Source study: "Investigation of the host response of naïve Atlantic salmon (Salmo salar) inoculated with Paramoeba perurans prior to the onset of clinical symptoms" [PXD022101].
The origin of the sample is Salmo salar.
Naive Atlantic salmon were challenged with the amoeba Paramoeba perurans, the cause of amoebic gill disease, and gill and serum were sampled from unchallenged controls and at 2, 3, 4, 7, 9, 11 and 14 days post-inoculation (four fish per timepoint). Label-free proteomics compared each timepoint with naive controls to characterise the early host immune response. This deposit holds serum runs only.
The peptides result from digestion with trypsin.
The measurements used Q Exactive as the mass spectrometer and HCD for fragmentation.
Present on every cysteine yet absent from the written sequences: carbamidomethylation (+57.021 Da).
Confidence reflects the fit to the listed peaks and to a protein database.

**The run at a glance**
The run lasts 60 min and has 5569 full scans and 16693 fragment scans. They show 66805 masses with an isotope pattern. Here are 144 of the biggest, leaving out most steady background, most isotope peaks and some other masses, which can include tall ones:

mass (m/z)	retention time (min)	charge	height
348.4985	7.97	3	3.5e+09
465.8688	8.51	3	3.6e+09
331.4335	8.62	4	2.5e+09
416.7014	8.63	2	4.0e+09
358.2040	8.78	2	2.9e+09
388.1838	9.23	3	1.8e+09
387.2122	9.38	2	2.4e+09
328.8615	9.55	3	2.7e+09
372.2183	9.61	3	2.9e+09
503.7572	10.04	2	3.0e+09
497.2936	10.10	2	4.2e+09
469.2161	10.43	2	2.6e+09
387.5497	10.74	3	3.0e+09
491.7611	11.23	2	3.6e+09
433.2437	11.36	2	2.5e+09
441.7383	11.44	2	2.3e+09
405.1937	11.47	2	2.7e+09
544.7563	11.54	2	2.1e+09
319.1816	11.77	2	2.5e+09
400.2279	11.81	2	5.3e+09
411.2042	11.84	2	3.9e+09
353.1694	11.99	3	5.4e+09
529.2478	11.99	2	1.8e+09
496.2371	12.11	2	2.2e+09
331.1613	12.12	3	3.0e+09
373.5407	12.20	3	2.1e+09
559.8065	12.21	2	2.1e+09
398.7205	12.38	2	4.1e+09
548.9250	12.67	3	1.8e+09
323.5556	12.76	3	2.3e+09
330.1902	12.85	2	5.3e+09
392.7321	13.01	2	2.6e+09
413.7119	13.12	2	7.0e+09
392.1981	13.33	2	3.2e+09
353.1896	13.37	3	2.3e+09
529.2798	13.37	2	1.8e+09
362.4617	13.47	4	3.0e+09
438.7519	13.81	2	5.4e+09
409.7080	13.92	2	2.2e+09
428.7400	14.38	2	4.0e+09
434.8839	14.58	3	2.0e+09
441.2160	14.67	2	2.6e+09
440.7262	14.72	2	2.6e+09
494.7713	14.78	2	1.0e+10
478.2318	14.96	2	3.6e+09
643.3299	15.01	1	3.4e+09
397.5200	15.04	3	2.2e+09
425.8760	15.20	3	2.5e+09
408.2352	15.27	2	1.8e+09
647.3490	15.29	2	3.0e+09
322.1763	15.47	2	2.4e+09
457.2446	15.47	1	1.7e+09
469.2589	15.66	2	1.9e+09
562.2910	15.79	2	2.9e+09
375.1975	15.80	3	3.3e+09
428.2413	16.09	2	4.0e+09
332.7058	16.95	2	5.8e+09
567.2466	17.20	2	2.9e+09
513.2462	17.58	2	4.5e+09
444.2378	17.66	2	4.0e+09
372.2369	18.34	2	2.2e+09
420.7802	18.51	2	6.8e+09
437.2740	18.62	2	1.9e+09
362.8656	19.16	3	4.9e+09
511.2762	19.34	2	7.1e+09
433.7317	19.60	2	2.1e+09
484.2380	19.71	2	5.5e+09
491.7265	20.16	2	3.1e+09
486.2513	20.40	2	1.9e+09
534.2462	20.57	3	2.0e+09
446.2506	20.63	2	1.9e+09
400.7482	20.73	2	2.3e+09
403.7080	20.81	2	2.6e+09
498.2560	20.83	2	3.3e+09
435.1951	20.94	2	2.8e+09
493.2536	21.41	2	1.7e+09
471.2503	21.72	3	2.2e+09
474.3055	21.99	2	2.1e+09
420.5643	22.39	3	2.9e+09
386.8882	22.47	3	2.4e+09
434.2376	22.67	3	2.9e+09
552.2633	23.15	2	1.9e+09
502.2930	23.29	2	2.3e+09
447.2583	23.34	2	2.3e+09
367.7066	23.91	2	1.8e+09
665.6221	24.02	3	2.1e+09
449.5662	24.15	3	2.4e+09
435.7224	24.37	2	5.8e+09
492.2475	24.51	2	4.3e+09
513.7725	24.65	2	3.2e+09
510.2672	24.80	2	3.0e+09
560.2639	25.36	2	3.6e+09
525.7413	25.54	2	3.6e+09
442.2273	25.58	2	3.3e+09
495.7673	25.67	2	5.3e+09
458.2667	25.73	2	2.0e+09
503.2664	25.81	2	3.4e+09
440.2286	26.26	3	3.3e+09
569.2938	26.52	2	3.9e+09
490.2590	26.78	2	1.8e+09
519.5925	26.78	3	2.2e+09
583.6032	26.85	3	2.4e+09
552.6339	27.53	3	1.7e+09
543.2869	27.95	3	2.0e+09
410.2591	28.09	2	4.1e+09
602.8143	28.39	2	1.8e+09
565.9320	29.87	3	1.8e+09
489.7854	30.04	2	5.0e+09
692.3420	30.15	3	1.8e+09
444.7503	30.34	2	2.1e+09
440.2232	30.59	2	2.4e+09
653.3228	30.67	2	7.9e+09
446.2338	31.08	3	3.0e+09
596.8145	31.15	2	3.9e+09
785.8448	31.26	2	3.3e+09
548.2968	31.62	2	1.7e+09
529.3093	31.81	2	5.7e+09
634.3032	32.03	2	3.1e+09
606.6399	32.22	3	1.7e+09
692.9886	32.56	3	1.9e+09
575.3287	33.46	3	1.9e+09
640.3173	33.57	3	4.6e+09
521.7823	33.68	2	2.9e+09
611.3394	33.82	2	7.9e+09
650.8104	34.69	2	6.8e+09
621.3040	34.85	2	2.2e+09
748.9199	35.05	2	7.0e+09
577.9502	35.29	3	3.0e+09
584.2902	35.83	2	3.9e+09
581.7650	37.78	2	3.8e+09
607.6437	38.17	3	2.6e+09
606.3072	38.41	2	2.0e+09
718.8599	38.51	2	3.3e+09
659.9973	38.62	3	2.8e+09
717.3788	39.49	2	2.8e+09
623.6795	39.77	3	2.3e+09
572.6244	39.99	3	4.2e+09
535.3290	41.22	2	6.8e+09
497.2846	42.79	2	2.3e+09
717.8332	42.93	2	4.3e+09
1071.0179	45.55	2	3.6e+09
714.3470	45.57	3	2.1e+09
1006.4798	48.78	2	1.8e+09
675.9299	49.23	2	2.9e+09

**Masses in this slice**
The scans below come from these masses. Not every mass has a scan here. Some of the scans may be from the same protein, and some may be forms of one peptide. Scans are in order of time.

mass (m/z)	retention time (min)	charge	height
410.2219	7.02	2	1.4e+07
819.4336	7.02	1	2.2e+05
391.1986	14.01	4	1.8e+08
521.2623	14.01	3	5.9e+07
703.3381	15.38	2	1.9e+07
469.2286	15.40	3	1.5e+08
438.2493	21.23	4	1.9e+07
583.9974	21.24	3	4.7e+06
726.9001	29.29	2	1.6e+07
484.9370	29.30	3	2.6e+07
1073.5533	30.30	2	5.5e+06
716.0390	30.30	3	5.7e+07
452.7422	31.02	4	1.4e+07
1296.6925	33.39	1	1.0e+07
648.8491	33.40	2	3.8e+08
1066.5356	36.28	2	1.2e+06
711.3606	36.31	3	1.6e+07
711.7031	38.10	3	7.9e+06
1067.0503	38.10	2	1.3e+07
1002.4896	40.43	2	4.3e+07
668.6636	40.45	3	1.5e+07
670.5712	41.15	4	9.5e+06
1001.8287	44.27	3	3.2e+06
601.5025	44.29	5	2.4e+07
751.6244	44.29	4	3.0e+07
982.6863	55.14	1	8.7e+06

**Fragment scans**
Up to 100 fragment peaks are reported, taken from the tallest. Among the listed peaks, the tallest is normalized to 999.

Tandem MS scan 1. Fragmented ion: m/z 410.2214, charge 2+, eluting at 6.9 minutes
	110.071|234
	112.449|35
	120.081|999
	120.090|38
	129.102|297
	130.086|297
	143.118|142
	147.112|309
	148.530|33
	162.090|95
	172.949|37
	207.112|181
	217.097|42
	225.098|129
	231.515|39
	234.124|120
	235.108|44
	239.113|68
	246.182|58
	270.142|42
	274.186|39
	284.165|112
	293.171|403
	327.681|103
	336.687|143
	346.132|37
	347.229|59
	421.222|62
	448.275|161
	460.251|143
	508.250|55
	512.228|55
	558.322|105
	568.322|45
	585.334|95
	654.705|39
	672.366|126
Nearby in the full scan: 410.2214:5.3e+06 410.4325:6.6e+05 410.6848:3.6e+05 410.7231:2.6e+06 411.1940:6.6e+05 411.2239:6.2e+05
Assignments:
mz,ion
110.07,imm(H)
120.08,imm(F)
129.10,y1-H2O
130.09,y1-NH3
147.11,y1
207.11,a2
217.10,b2-H2O
225.10,internal-SH
235.11,b2
239.11,internal-HT
246.18,y2
284.17,y5-H2O^2+
293.17,y5^2+
327.68,y6-H2O^2+
336.69,y6^2+
347.23,y3
448.28,y4
585.33,y5
672.37,y6
Call: FSHTTVK
Reliability: 0.99
Protein: a variant or close relative of Inter-alpha-trypsin inhibitor heavy chain H2 (LOC106576198, A0A1S3N022)

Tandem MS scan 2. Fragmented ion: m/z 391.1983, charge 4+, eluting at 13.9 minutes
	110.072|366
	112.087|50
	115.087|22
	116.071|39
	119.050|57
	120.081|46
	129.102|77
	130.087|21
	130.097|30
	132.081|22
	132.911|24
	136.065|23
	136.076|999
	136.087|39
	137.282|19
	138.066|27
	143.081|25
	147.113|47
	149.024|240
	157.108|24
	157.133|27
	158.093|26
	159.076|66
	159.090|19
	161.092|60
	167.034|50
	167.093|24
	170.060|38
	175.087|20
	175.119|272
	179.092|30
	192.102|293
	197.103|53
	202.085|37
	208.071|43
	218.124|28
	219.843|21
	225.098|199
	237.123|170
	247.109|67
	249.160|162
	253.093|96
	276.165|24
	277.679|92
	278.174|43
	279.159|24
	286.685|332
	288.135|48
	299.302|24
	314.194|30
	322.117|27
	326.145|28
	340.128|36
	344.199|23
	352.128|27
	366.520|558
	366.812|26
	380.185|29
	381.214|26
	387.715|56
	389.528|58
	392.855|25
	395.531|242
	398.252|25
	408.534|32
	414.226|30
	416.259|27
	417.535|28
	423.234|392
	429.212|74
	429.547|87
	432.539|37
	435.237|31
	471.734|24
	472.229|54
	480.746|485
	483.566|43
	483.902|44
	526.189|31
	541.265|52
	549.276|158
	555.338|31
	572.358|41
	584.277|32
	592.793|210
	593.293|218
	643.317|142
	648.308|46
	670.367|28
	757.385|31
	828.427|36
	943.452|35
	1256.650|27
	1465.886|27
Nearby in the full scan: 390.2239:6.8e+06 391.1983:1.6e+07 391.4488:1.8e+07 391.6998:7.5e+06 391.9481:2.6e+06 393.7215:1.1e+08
Assignments:
mz,ion
110.07,imm(H)
112.09,imm(R-NH3)
136.08,imm(Y)
157.11,y1-H2O
158.09,y1-NH3
159.08,internal-AS
175.12,y1
197.10,internal-SH-CO
225.10,internal-SH
249.16,a2
253.09,internal-HD
278.17,y4-NH3^2+
286.69,y4^2+
314.19,y2-NH3
322.12,internal-SHD-H2O
326.15,internal-TSH
340.13,internal-SHD
344.20,y5^2+
366.52,y9^3+
387.72,y6^2+
395.53,y10^3+
398.25,internal-QIR
414.23,y7-H2O^2+
423.23,y7^2+
429.21,y11^3+
429.55,y11^3+ iso1
472.23,y8-NH3^2+
480.75,y8^2+
483.57,y12^3+
483.90,y12^3+ iso1
549.28,y9^2+
555.34,y4-NH3
572.36,y4
584.28,b5-H2O
592.79,y10^2+
593.29,y10^2+ iso1
643.32,y11^2+
670.37,y5-NH3
828.43,y7-NH3
943.45,y8-NH3
Call: IYTSHDASDQIRR
Reliability: 0.99
Protein: Inter-alpha-trypsin inhibitor heavy chain H2 (LOC106576198, A0A1S3N022)

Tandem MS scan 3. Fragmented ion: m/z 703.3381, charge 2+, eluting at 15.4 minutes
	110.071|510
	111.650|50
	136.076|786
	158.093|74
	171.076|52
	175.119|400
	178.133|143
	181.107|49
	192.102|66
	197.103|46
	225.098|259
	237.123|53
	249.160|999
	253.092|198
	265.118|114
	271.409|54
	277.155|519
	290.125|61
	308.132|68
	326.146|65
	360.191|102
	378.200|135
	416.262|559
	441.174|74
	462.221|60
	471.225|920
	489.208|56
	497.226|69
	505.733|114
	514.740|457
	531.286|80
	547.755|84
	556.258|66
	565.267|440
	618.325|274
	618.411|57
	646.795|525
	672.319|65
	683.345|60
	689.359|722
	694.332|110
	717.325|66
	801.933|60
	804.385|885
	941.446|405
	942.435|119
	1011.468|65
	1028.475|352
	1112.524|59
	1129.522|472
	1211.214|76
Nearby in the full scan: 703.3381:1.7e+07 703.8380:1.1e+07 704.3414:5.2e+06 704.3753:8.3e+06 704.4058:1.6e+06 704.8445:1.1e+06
Against scan 2, this peptide measures about 156.10 Da lighter. Shared peaks include scan 2's y1. Moved by the same mass, divided by the ion's charge: that scan's y4 to 416.26 (y3 here), y9^2+ to 471.23 (y8^2+ here), y10^2+ to 514.74 (y9^2+ here), y11^2+ to 565.27 (y10^2+ here).
Assignments:
mz,ion
110.07,imm(H)
136.08,imm(Y)
158.09,y1-NH3
175.12,y1
197.10,internal-SH-CO
225.10,internal-SH
237.12,internal-YT-CO
249.16,a2
253.09,internal-HD
265.12,internal-YT
277.16,b2
326.15,internal-TSH
360.19,b3-H2O
378.20,b3
416.26,y3
441.17,internal-TSHD
462.22,y8-H2O^2+
471.23,y8^2+
489.21,internal-YTSH
505.73,y9-H2O^2+
514.74,y9^2+
531.29,y4
556.26,y10-H2O^2+
565.27,y10^2+
618.33,y5
646.80,y11^2+
689.36,y6
694.33,p-H2O^2+
717.33,b6
804.39,y7
941.45,y8
1028.48,y9
1129.52,y10
Call: IYTSHDASDQIR
Reliability: 0.99
Protein: Inter-alpha-trypsin inhibitor heavy chain H2 (LOC106576198, A0A1S3N022)

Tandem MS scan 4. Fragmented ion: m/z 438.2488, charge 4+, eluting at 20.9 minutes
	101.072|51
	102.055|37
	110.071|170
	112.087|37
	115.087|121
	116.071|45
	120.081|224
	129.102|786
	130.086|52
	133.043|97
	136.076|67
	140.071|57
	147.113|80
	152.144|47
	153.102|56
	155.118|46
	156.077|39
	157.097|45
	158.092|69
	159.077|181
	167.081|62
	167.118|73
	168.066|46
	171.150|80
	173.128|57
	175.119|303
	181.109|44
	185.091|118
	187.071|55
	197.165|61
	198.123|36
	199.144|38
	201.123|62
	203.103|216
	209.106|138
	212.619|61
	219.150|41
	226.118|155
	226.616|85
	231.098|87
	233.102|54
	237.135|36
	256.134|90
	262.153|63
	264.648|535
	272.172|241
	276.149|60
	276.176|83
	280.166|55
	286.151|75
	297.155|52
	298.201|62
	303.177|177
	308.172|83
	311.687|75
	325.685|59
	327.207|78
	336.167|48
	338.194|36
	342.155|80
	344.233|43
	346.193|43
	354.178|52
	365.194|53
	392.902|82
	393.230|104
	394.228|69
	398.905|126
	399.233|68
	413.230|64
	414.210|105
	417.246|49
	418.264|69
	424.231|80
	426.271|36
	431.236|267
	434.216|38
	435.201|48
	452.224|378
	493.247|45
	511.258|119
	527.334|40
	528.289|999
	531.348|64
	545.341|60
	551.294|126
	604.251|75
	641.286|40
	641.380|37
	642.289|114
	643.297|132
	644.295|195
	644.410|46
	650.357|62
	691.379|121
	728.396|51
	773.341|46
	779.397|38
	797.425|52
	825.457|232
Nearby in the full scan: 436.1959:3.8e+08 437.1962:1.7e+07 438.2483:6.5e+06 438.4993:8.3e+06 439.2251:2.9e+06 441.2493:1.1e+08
Assignments:
mz,ion
101.07,imm(Q)
110.07,imm(H)
112.09,imm(R-NH3)
120.08,imm(F)
157.10,internal-PS-CO
158.09,y1-NH3
167.08,internal-PS-H2O
171.15,internal-VV-CO
173.13,internal-SL-CO
175.12,y1
185.09,internal-PS
199.14,internal-VV
201.12,internal-SL
226.12,b2-H2O
226.62,b4^2+
237.14,internal-HV
256.13,y4-NH3^2+
264.65,y4^2+
276.15,b5^2+
286.15,y2-NH3
297.16,b3-H2O
303.18,y2
308.17,internal-AHV
325.69,b6^2+
354.18,internal-PQQ
413.23,y7^2+
414.21,y3-NH3
424.23,a4
426.27,internal-KPSL
431.24,y3
434.22,b4-H2O
435.20,b4-NH3
452.22,b4
511.26,y4-NH3
528.29,y4
551.29,b5
650.36,b6
797.43,b7
825.46,y7
Call: DKAHVVFKPSLPQQR
Reliability: 0.99
Protein: Inter-alpha-trypsin inhibitor heavy chain H2 (LOC106576198, A0A1S3N022)

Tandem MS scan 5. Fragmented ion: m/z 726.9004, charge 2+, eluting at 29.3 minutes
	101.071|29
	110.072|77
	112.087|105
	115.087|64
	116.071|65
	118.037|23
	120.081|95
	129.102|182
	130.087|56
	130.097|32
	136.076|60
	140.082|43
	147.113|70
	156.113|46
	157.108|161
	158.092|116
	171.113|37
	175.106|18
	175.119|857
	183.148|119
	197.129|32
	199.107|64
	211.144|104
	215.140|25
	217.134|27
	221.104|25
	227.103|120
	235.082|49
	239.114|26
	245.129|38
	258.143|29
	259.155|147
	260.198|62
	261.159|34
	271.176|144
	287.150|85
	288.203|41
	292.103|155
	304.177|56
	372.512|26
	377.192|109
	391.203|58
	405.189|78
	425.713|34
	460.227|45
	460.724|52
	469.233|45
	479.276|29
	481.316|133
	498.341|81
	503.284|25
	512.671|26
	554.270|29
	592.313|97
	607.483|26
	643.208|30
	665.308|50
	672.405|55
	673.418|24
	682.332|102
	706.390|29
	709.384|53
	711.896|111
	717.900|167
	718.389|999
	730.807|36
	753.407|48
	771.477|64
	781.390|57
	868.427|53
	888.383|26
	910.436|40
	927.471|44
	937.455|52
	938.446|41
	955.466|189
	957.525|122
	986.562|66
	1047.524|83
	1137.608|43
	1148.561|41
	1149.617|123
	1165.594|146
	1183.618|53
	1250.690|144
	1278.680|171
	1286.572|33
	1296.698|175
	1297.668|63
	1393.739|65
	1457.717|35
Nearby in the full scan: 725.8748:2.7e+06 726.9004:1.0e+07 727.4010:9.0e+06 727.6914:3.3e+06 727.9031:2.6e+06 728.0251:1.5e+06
Assignments:
mz,ion
101.07,imm(Q)
112.09,imm(R-NH3)
120.08,imm(F)
136.08,imm(Y)
157.11,y1-H2O
158.09,y1-NH3
175.12,y1
183.15,internal-PL-CO
211.14,internal-PL
271.18,y2-NH3
287.15,b2-NH3
288.20,y2
304.18,b2
391.20,b6^2+
425.71,b7-H2O^2+
469.23,b8-H2O^2+
481.32,y4-NH3
498.34,y4
554.27,b4
665.31,b5-NH3
672.41,y6
682.33,b5
717.90,p-H2O^2+
718.39,p-NH3^2+
753.41,a6
771.48,y7
781.39,b6
868.43,b7
927.47,a8
937.46,b8-H2O
938.45,b8-NH3
955.47,b8
986.56,y9
1137.61,a10
1148.56,b10-NH3
1149.62,y10
1165.59,b10
1250.69,a11
1278.68,b11
1296.70,y11
Call: RFYSQVSSPLLR
Reliability: 0.99
Protein: Inter-alpha-trypsin inhibitor heavy chain H2 (LOC106576198, A0A1S3N022)

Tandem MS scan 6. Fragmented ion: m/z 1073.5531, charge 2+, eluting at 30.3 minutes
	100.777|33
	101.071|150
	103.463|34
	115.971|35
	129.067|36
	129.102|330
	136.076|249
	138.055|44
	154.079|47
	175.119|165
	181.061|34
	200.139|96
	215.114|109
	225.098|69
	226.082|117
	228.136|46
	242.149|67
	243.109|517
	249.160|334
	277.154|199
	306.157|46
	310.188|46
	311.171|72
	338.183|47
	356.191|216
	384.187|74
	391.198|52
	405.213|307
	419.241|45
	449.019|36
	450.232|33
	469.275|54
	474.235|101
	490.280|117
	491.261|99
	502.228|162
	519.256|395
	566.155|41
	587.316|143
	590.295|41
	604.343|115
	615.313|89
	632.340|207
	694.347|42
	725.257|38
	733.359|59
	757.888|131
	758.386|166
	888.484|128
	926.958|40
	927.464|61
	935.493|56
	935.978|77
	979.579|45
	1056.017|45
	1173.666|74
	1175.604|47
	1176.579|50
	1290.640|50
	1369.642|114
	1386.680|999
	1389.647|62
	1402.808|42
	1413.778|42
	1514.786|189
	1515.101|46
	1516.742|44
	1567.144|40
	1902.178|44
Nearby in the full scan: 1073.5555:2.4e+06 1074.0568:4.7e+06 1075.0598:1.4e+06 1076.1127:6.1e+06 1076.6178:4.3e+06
Assignments:
mz,ion
101.07,imm(Q)
136.08,imm(Y)
175.12,y1
200.14,internal-NI-CO
215.11,internal-QN-CO
228.14,internal-NI
242.15,internal-IQ
243.11,internal-QN
249.16,a2
277.15,b2
306.16,y2
356.19,internal-IQN
405.21,b3
419.24,y3
469.28,internal-IQNI
490.28,y4
491.26,a4
502.23,b4-NH3
519.26,b4
604.34,a5
615.31,b5-NH3
632.34,b5
733.36,y6
757.89,y14^2+
758.39,y14^2+ iso1
926.96,y17-NH3^2+
927.46,y17-NH3^2+ iso1
935.49,y17^2+
1369.64,y13-NH3
1386.68,y13
1514.79,y14
Call: YIQNIKPNGGTNINEALMR
Reliability: 0.99
Protein: Inter-alpha-trypsin inhibitor heavy chain H2 (LOC106576198, A0A1S3N022)

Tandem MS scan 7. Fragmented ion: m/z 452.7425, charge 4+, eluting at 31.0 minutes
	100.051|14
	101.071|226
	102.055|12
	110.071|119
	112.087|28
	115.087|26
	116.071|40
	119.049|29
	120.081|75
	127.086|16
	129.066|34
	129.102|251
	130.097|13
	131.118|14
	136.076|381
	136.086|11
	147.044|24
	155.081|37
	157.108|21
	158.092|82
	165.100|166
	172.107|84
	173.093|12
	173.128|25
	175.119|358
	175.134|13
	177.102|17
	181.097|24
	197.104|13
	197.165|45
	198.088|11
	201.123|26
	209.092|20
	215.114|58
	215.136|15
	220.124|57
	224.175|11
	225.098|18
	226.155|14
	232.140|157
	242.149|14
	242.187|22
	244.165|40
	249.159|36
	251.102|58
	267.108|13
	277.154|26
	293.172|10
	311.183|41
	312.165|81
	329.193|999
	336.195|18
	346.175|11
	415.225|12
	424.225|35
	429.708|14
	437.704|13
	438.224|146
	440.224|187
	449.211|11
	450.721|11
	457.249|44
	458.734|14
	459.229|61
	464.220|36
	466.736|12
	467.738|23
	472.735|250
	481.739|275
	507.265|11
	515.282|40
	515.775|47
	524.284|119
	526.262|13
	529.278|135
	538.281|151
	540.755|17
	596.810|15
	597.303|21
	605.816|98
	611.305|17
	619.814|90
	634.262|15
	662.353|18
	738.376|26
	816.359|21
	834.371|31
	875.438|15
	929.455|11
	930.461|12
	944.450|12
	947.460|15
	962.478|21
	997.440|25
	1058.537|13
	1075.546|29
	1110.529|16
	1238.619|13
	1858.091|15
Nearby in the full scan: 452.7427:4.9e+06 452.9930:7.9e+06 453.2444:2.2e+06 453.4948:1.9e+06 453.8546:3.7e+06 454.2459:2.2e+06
Assignments:
mz,ion
101.07,imm(Q)
102.06,imm(E)
110.07,imm(H)
112.09,imm(R-NH3)
120.08,imm(F)
127.09,internal-PG-CO
136.08,imm(Y)
155.08,internal-PG
157.11,y1-H2O
158.09,y1-NH3
165.10,y3^2+
173.13,internal-SL-CO
175.12,y1
197.10,internal-HS-CO
201.12,internal-SL
215.11,y2-NH3
224.18,b2-H2O
225.10,internal-HS
232.14,y2
242.15,internal-LQ
242.19,b2
249.16,internal-LY-CO
267.11,internal-EH
277.15,internal-LY
311.18,y3-H2O
312.17,y3-NH3
329.19,y3
429.71,b7-NH3^2+
438.22,b7^2+
440.22,y4-NH3
457.25,y4
472.74,b8-H2O^2+
481.74,b8^2+
529.28,b9-H2O^2+
538.28,b9^2+
611.31,b10-NH3^2+
619.81,b10^2+
738.38,b6
875.44,b7
962.48,b8
1058.54,b9-NH3
1075.55,b9
1238.62,b10
Call: KLGFYEHSLYLQPGR
Reliability: 0.99
Protein: a variant or close relative of Inter-alpha-trypsin inhibitor heavy chain H2 (LOC106576198, A0A1S3N022)

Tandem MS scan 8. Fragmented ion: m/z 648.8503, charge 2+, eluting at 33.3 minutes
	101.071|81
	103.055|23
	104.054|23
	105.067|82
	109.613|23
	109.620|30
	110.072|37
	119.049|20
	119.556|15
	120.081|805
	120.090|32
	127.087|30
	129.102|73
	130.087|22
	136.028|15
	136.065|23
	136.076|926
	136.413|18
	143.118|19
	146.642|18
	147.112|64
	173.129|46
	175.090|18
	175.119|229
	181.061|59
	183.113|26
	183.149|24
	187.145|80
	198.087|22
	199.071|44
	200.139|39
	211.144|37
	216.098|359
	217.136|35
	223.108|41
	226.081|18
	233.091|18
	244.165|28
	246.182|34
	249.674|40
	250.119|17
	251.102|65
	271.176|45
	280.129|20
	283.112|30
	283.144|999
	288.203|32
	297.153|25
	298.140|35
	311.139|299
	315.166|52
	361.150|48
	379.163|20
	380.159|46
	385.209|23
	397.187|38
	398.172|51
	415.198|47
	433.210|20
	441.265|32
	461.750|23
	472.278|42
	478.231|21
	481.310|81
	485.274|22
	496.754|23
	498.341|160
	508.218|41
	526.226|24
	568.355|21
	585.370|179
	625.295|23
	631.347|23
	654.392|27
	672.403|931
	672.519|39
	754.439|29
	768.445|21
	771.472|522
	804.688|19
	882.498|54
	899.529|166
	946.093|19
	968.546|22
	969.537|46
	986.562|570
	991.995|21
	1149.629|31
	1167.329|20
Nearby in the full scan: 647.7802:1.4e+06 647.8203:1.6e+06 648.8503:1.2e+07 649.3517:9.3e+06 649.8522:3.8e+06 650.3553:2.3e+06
Against scan 5, the neutral mass is about 156.10 Da lighter. The peaks in common include that scan's y1, y2, y4, y6, y7, y9 and y10. Shifted by that mass: that scan's b4 to 398.17 (b3 here), b5 to 526.23 (b4 here), b6 to 625.30 (b5 here).
Assignments:
mz,ion
101.07,imm(Q)
120.08,imm(F)
136.08,imm(Y)
175.12,y1
183.15,internal-PL-CO
198.09,internal-SQ-H2O
211.14,internal-PL
216.10,internal-SQ
223.11,internal-YS-CO
233.09,internal-YS-H2O
251.10,internal-YS
271.18,y2-NH3
283.14,a2
288.20,y2
297.15,internal-SQV-H2O
311.14,b2
315.17,internal-SQV
361.15,internal-YSQ-H2O
379.16,internal-YSQ
380.16,b3-H2O
385.21,internal-SSPL
398.17,b3
441.27,y8-H2O^2+
478.23,internal-YSQV
481.31,y4-NH3
485.27,y9-NH3^2+
498.34,y4
508.22,b4-H2O
526.23,b4
585.37,y5
625.30,b5
654.39,y6-H2O
672.40,y6
754.44,y7-NH3
771.47,y7
882.50,y8-NH3
899.53,y8
968.55,y9-H2O
969.54,y9-NH3
986.56,y9
1149.63,y10
Call: FYSQVSSPLLR
Reliability: 0.99
Protein: Inter-alpha-trypsin inhibitor heavy chain H2 (LOC106576198, A0A1S3N022)

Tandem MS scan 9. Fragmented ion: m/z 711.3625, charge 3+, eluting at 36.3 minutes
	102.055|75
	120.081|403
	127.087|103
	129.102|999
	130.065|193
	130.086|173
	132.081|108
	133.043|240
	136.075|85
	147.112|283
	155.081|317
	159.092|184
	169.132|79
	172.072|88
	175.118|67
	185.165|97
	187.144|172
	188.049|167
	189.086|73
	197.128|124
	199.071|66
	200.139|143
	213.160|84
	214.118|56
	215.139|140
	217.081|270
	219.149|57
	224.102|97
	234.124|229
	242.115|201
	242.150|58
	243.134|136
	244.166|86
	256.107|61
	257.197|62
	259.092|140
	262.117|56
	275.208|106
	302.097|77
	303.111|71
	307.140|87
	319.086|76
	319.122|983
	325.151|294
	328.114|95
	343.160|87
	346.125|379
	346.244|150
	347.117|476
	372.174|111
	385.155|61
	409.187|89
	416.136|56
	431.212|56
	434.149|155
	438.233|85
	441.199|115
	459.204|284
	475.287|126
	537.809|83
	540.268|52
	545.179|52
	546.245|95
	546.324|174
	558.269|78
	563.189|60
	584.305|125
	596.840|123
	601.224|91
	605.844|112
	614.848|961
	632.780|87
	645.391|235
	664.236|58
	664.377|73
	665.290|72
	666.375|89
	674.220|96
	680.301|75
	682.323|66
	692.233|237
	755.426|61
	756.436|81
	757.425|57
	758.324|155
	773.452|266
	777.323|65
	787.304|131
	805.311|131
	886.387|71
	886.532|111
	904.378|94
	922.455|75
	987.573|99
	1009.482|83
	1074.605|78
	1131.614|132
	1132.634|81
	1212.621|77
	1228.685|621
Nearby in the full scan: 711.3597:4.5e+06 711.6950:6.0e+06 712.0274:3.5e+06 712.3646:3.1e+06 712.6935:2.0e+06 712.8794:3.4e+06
Assignments:
mz,ion
102.06,imm(E)
127.09,internal-PG-CO
129.10,y1-H2O
130.09,y1-NH3
133.04,a1
147.11,y1
155.08,internal-PG
159.09,imm(W)
169.13,internal-VP-CO
185.17,internal-LV-CO
187.14,internal-TI-CO
189.09,internal-ST
197.13,internal-VP
199.07,internal-SE-H2O
200.14,internal-AK
213.16,internal-LV
215.14,internal-TI
217.08,internal-SE
224.10,internal-PGS-H2O
242.12,internal-PGS
242.15,internal-IQ
243.13,internal-EL
257.20,y2-H2O
259.09,internal-EE
275.21,y2
319.12,a2
328.11,internal-SEE-H2O
343.16,internal-PGST
346.13,internal-SEE
346.24,y3
347.12,b2
372.17,internal-EEL
416.14,b3-H2O
434.15,b3
459.20,internal-SEEL
475.29,y4
537.81,y10^2+
545.18,b4-H2O
546.32,y5
563.19,b4
584.31,internal-PGSTIQ
605.84,y12-H2O^2+
614.85,y12^2+
645.39,y6
664.24,a5
664.38,y13^2+
674.22,b5-H2O
692.23,b5
773.45,y7
777.32,a6
787.30,b6-H2O
805.31,b6
886.39,b7-H2O
886.53,y8
904.38,b7
987.57,y9
1074.61,y10
1228.69,y12
Call: CWSEELVPGSTIQVAEAKK
Reliability: 0.99
Protein: Inter-alpha-trypsin inhibitor heavy chain H2 (LOC106576198, A0A1S3N022)

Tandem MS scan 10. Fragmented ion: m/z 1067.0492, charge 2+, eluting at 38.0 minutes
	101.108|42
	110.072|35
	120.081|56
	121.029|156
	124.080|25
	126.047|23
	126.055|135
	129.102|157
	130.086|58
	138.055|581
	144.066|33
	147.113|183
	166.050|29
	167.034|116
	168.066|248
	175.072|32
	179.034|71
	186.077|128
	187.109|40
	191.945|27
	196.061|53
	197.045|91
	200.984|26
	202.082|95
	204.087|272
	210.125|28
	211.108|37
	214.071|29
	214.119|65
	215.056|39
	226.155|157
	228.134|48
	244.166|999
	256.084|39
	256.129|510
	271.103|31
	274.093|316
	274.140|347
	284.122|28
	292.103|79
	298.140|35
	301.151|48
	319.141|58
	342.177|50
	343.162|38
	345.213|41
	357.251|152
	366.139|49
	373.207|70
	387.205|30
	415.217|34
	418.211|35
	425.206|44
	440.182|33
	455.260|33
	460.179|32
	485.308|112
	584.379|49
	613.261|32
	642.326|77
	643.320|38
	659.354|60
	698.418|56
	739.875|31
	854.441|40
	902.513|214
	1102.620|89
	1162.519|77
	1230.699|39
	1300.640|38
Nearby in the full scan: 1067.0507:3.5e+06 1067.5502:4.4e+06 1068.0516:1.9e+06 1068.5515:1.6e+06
Assignments:
mz,ion
101.11,imm(K)
120.08,imm(F)
129.10,y1-H2O
130.09,y1-NH3
147.11,y1
175.07,b2
187.11,internal-SV
202.08,internal-NS
214.12,internal-VN
226.16,y2-H2O
228.13,internal-VQ
244.17,y2
256.13,b3-H2O
274.14,b3
301.15,internal-VNS
319.14,internal-GFN
342.18,internal-NVQ
345.21,a4
357.25,y3
373.21,b4
418.21,internal-GFNV
455.26,internal-NVQI
485.31,y4
584.38,y5
698.42,y6
902.51,y8
1102.62,y10
1230.70,y11
Call: SSVVNSGSNAQSIGFNVQIPK
Reliability: 0.99
Protein: a variant or close relative of Inter-alpha-trypsin inhibitor heavy chain H2 (LOC106576198, A0A1S3N022)

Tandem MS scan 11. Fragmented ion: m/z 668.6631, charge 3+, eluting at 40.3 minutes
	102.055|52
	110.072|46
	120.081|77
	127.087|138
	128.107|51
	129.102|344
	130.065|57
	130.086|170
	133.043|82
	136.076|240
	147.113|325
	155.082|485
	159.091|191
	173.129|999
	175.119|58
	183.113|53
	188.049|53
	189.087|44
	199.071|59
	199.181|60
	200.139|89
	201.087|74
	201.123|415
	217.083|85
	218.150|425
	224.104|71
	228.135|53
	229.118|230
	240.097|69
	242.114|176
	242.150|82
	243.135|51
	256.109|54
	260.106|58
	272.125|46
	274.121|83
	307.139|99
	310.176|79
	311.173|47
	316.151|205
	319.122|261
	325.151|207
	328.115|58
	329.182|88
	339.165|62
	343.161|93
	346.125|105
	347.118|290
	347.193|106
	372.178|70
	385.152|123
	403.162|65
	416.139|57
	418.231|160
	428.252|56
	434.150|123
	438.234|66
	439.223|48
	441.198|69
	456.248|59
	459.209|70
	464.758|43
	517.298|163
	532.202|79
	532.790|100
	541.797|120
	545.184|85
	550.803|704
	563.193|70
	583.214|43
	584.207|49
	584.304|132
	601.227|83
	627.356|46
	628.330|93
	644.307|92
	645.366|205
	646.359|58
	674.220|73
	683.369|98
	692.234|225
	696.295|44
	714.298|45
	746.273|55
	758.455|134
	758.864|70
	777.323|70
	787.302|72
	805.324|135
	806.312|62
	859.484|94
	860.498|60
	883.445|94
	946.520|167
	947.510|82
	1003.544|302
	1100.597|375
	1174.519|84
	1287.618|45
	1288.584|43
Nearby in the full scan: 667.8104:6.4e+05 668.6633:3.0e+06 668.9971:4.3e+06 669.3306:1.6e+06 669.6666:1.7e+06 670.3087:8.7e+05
Relative to scan 9, the neutral mass is about 128.10 Da lighter. Recurring here: scan 9's b2, b3, b4, b5, b6 and y1. Shifted by that mass: that scan's y3 to 218.15 (y2 here), y4 to 347.19 (y3 here), y5 to 418.23 (y4 here), y6 to 517.30 (y5 here), y7 to 645.37 (y6 here).
Assignments:
mz,ion
102.06,imm(E)
127.09,internal-PG-CO
129.10,y1-H2O
130.09,y1-NH3
133.04,a1
147.11,y1
155.08,internal-PG
159.09,imm(W)
189.09,internal-ST
199.07,internal-SE-H2O
200.14,y2-H2O
201.09,internal-AE
201.12,y2-NH3
217.08,internal-SE
218.15,y2
224.10,internal-PGS-H2O
228.14,internal-QV
242.11,internal-PGS
242.15,internal-IQ
243.14,internal-EL
256.11,internal-WS-H2O
272.13,internal-AEA
274.12,internal-WS
319.12,a2
328.12,internal-SEE-H2O
329.18,y3-H2O
343.16,internal-PGST
346.13,internal-SEE
347.12,b2
347.19,y3
372.18,internal-EEL
385.15,internal-WSE-H2O
403.16,internal-WSE
416.14,b3-H2O
418.23,y4
434.15,b3
456.25,internal-PGSTI
459.21,internal-SEEL
464.76,y9-H2O^2+
517.30,y5
532.20,internal-WSEE
541.80,y11-H2O^2+
545.18,b4-H2O
550.80,y11^2+
563.19,b4
584.30,internal-PGSTIQ
627.36,y6-H2O
628.33,y6-NH3
645.37,y6
674.22,b5-H2O
692.23,b5
777.32,a6
787.30,b6-H2O
805.32,b6
859.48,y8
946.52,y9
1003.54,y10
1100.60,y11
Call: CWSEELVPGSTIQVAEAK
Reliability: 0.99
Protein: Inter-alpha-trypsin inhibitor heavy chain H2 (LOC106576198, A0A1S3N022)

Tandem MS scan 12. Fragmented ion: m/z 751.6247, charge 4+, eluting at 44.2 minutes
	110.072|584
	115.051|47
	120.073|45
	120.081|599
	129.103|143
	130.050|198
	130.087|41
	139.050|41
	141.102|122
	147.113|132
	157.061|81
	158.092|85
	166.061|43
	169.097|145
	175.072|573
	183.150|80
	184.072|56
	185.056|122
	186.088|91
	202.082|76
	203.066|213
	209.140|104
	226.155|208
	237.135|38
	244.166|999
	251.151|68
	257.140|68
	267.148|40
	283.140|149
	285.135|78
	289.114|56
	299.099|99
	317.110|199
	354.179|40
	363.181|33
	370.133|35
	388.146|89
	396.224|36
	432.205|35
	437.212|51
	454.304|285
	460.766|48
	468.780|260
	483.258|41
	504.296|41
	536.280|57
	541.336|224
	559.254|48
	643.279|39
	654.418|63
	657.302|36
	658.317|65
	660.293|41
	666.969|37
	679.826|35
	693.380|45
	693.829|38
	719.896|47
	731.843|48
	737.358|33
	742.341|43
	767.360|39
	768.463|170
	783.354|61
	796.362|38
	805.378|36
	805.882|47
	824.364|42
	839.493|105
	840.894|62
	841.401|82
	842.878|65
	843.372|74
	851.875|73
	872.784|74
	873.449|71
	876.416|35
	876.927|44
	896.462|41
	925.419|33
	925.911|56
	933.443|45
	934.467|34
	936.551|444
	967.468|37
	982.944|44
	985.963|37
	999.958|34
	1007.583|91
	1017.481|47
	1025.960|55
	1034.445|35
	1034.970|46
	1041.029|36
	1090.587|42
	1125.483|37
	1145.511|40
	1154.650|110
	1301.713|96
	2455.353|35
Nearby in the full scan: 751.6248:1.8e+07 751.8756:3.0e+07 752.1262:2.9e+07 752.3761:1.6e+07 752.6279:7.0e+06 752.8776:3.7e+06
Assignments:
mz,ion
110.07,imm(H)
120.08,imm(F)
129.10,y1-H2O
130.09,y1-NH3
141.10,internal-AP-CO
147.11,y1
158.09,internal-NA-CO
169.10,internal-AP
175.07,a2
184.07,internal-SN-H2O
185.06,b2-H2O
186.09,internal-NA
202.08,internal-SN
203.07,b2
209.14,internal-HV-CO
226.16,y2-H2O
237.14,internal-HV
244.17,y2
251.15,internal-LH
257.14,internal-HF-CO
283.14,internal-PAN
285.14,internal-HF
289.11,a3
299.10,b3-H2O
317.11,b3
354.18,internal-APAN
370.13,b4-H2O
388.15,b4
396.22,internal-PANL
432.21,internal-HFF
437.21,internal-GELH
454.30,y4
468.78,y9^2+
483.26,internal-PANLS
504.30,y10^2+
541.34,y5
654.42,y6
660.29,b13^2+
719.90,y13^2+
768.46,y7
783.35,b15^2+
796.36,a8
824.36,b8
839.49,y8
842.88,b16-H2O^2+
843.37,b16-NH3^2+
851.88,b16^2+
872.78,y24^3+
896.46,y25^3+
925.42,b17^2+
934.47,y26^3+
936.55,y9
1007.58,y10
1025.96,b19-NH3^2+
1041.03,y19^2+
1125.48,b11
1154.65,y11
1301.71,y12
Call: DSNAGELHVSDGHFVHFFAPANLSPLPK
Reliability: 0.99
Protein: Inter-alpha-trypsin inhibitor heavy chain H2 (LOC106576198, A0A1S3N022)

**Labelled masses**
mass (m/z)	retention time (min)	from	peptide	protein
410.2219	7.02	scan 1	FSHTTVK	a variant or close relative of Inter-alpha-trypsin inhibitor heavy chain H2 (A0A1S3N022)
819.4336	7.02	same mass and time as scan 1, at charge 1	FSHTTVK	a variant or close relative of Inter-alpha-trypsin inhibitor heavy chain H2 (A0A1S3N022)
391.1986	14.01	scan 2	IYTSHDASDQIRR	Inter-alpha-trypsin inhibitor heavy chain H2 (A0A1S3N022)
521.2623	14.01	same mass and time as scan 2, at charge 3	IYTSHDASDQIRR	Inter-alpha-trypsin inhibitor heavy chain H2 (A0A1S3N022)
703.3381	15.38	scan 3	IYTSHDASDQIR	Inter-alpha-trypsin inhibitor heavy chain H2 (A0A1S3N022)
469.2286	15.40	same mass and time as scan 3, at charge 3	IYTSHDASDQIR	Inter-alpha-trypsin inhibitor heavy chain H2 (A0A1S3N022)
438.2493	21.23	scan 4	DKAHVVFKPSLPQQR	Inter-alpha-trypsin inhibitor heavy chain H2 (A0A1S3N022)
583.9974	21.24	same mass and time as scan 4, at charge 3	DKAHVVFKPSLPQQR	Inter-alpha-trypsin inhibitor heavy chain H2 (A0A1S3N022)
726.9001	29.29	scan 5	RFYSQVSSPLLR	Inter-alpha-trypsin inhibitor heavy chain H2 (A0A1S3N022)
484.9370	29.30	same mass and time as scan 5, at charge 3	RFYSQVSSPLLR	Inter-alpha-trypsin inhibitor heavy chain H2 (A0A1S3N022)
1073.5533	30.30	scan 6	YIQNIKPNGGTNINEALMR	Inter-alpha-trypsin inhibitor heavy chain H2 (A0A1S3N022)
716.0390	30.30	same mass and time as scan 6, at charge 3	YIQNIKPNGGTNINEALMR	Inter-alpha-trypsin inhibitor heavy chain H2 (A0A1S3N022)
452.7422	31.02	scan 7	KLGFYEHSLYLQPGR	a variant or close relative of Inter-alpha-trypsin inhibitor heavy chain H2 (A0A1S3N022)
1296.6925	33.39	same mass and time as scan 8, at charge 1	FYSQVSSPLLR	Inter-alpha-trypsin inhibitor heavy chain H2 (A0A1S3N022)
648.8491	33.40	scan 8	FYSQVSSPLLR	Inter-alpha-trypsin inhibitor heavy chain H2 (A0A1S3N022)
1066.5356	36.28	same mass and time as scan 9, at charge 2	CWSEELVPGSTIQVAEAKK	Inter-alpha-trypsin inhibitor heavy chain H2 (A0A1S3N022)
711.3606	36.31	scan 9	CWSEELVPGSTIQVAEAKK	Inter-alpha-trypsin inhibitor heavy chain H2 (A0A1S3N022)
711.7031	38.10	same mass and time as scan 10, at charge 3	SSVVNSGSNAQSIGFNVQIPK	a variant or close relative of Inter-alpha-trypsin inhibitor heavy chain H2 (A0A1S3N022)
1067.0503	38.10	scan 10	SSVVNSGSNAQSIGFNVQIPK	a variant or close relative of Inter-alpha-trypsin inhibitor heavy chain H2 (A0A1S3N022)
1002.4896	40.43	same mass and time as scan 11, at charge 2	CWSEELVPGSTIQVAEAK	Inter-alpha-trypsin inhibitor heavy chain H2 (A0A1S3N022)
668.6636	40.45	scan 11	CWSEELVPGSTIQVAEAK	Inter-alpha-trypsin inhibitor heavy chain H2 (A0A1S3N022)
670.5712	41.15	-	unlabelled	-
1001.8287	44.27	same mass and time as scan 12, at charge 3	DSNAGELHVSDGHFVHFFAPANLSPLPK	Inter-alpha-trypsin inhibitor heavy chain H2 (A0A1S3N022)
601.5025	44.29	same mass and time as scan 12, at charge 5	DSNAGELHVSDGHFVHFFAPANLSPLPK	Inter-alpha-trypsin inhibitor heavy chain H2 (A0A1S3N022)
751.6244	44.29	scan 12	DSNAGELHVSDGHFVHFFAPANLSPLPK	Inter-alpha-trypsin inhibitor heavy chain H2 (A0A1S3N022)
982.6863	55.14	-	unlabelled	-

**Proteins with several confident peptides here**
- Scans 1, 2, 3, 4, 5, 6, 7, 8, 9, 10, 11 and 12: 12 peptides of Inter-alpha-trypsin inhibitor heavy chain H2 (LOC106576198, A0A1S3N022) or of its close relatives.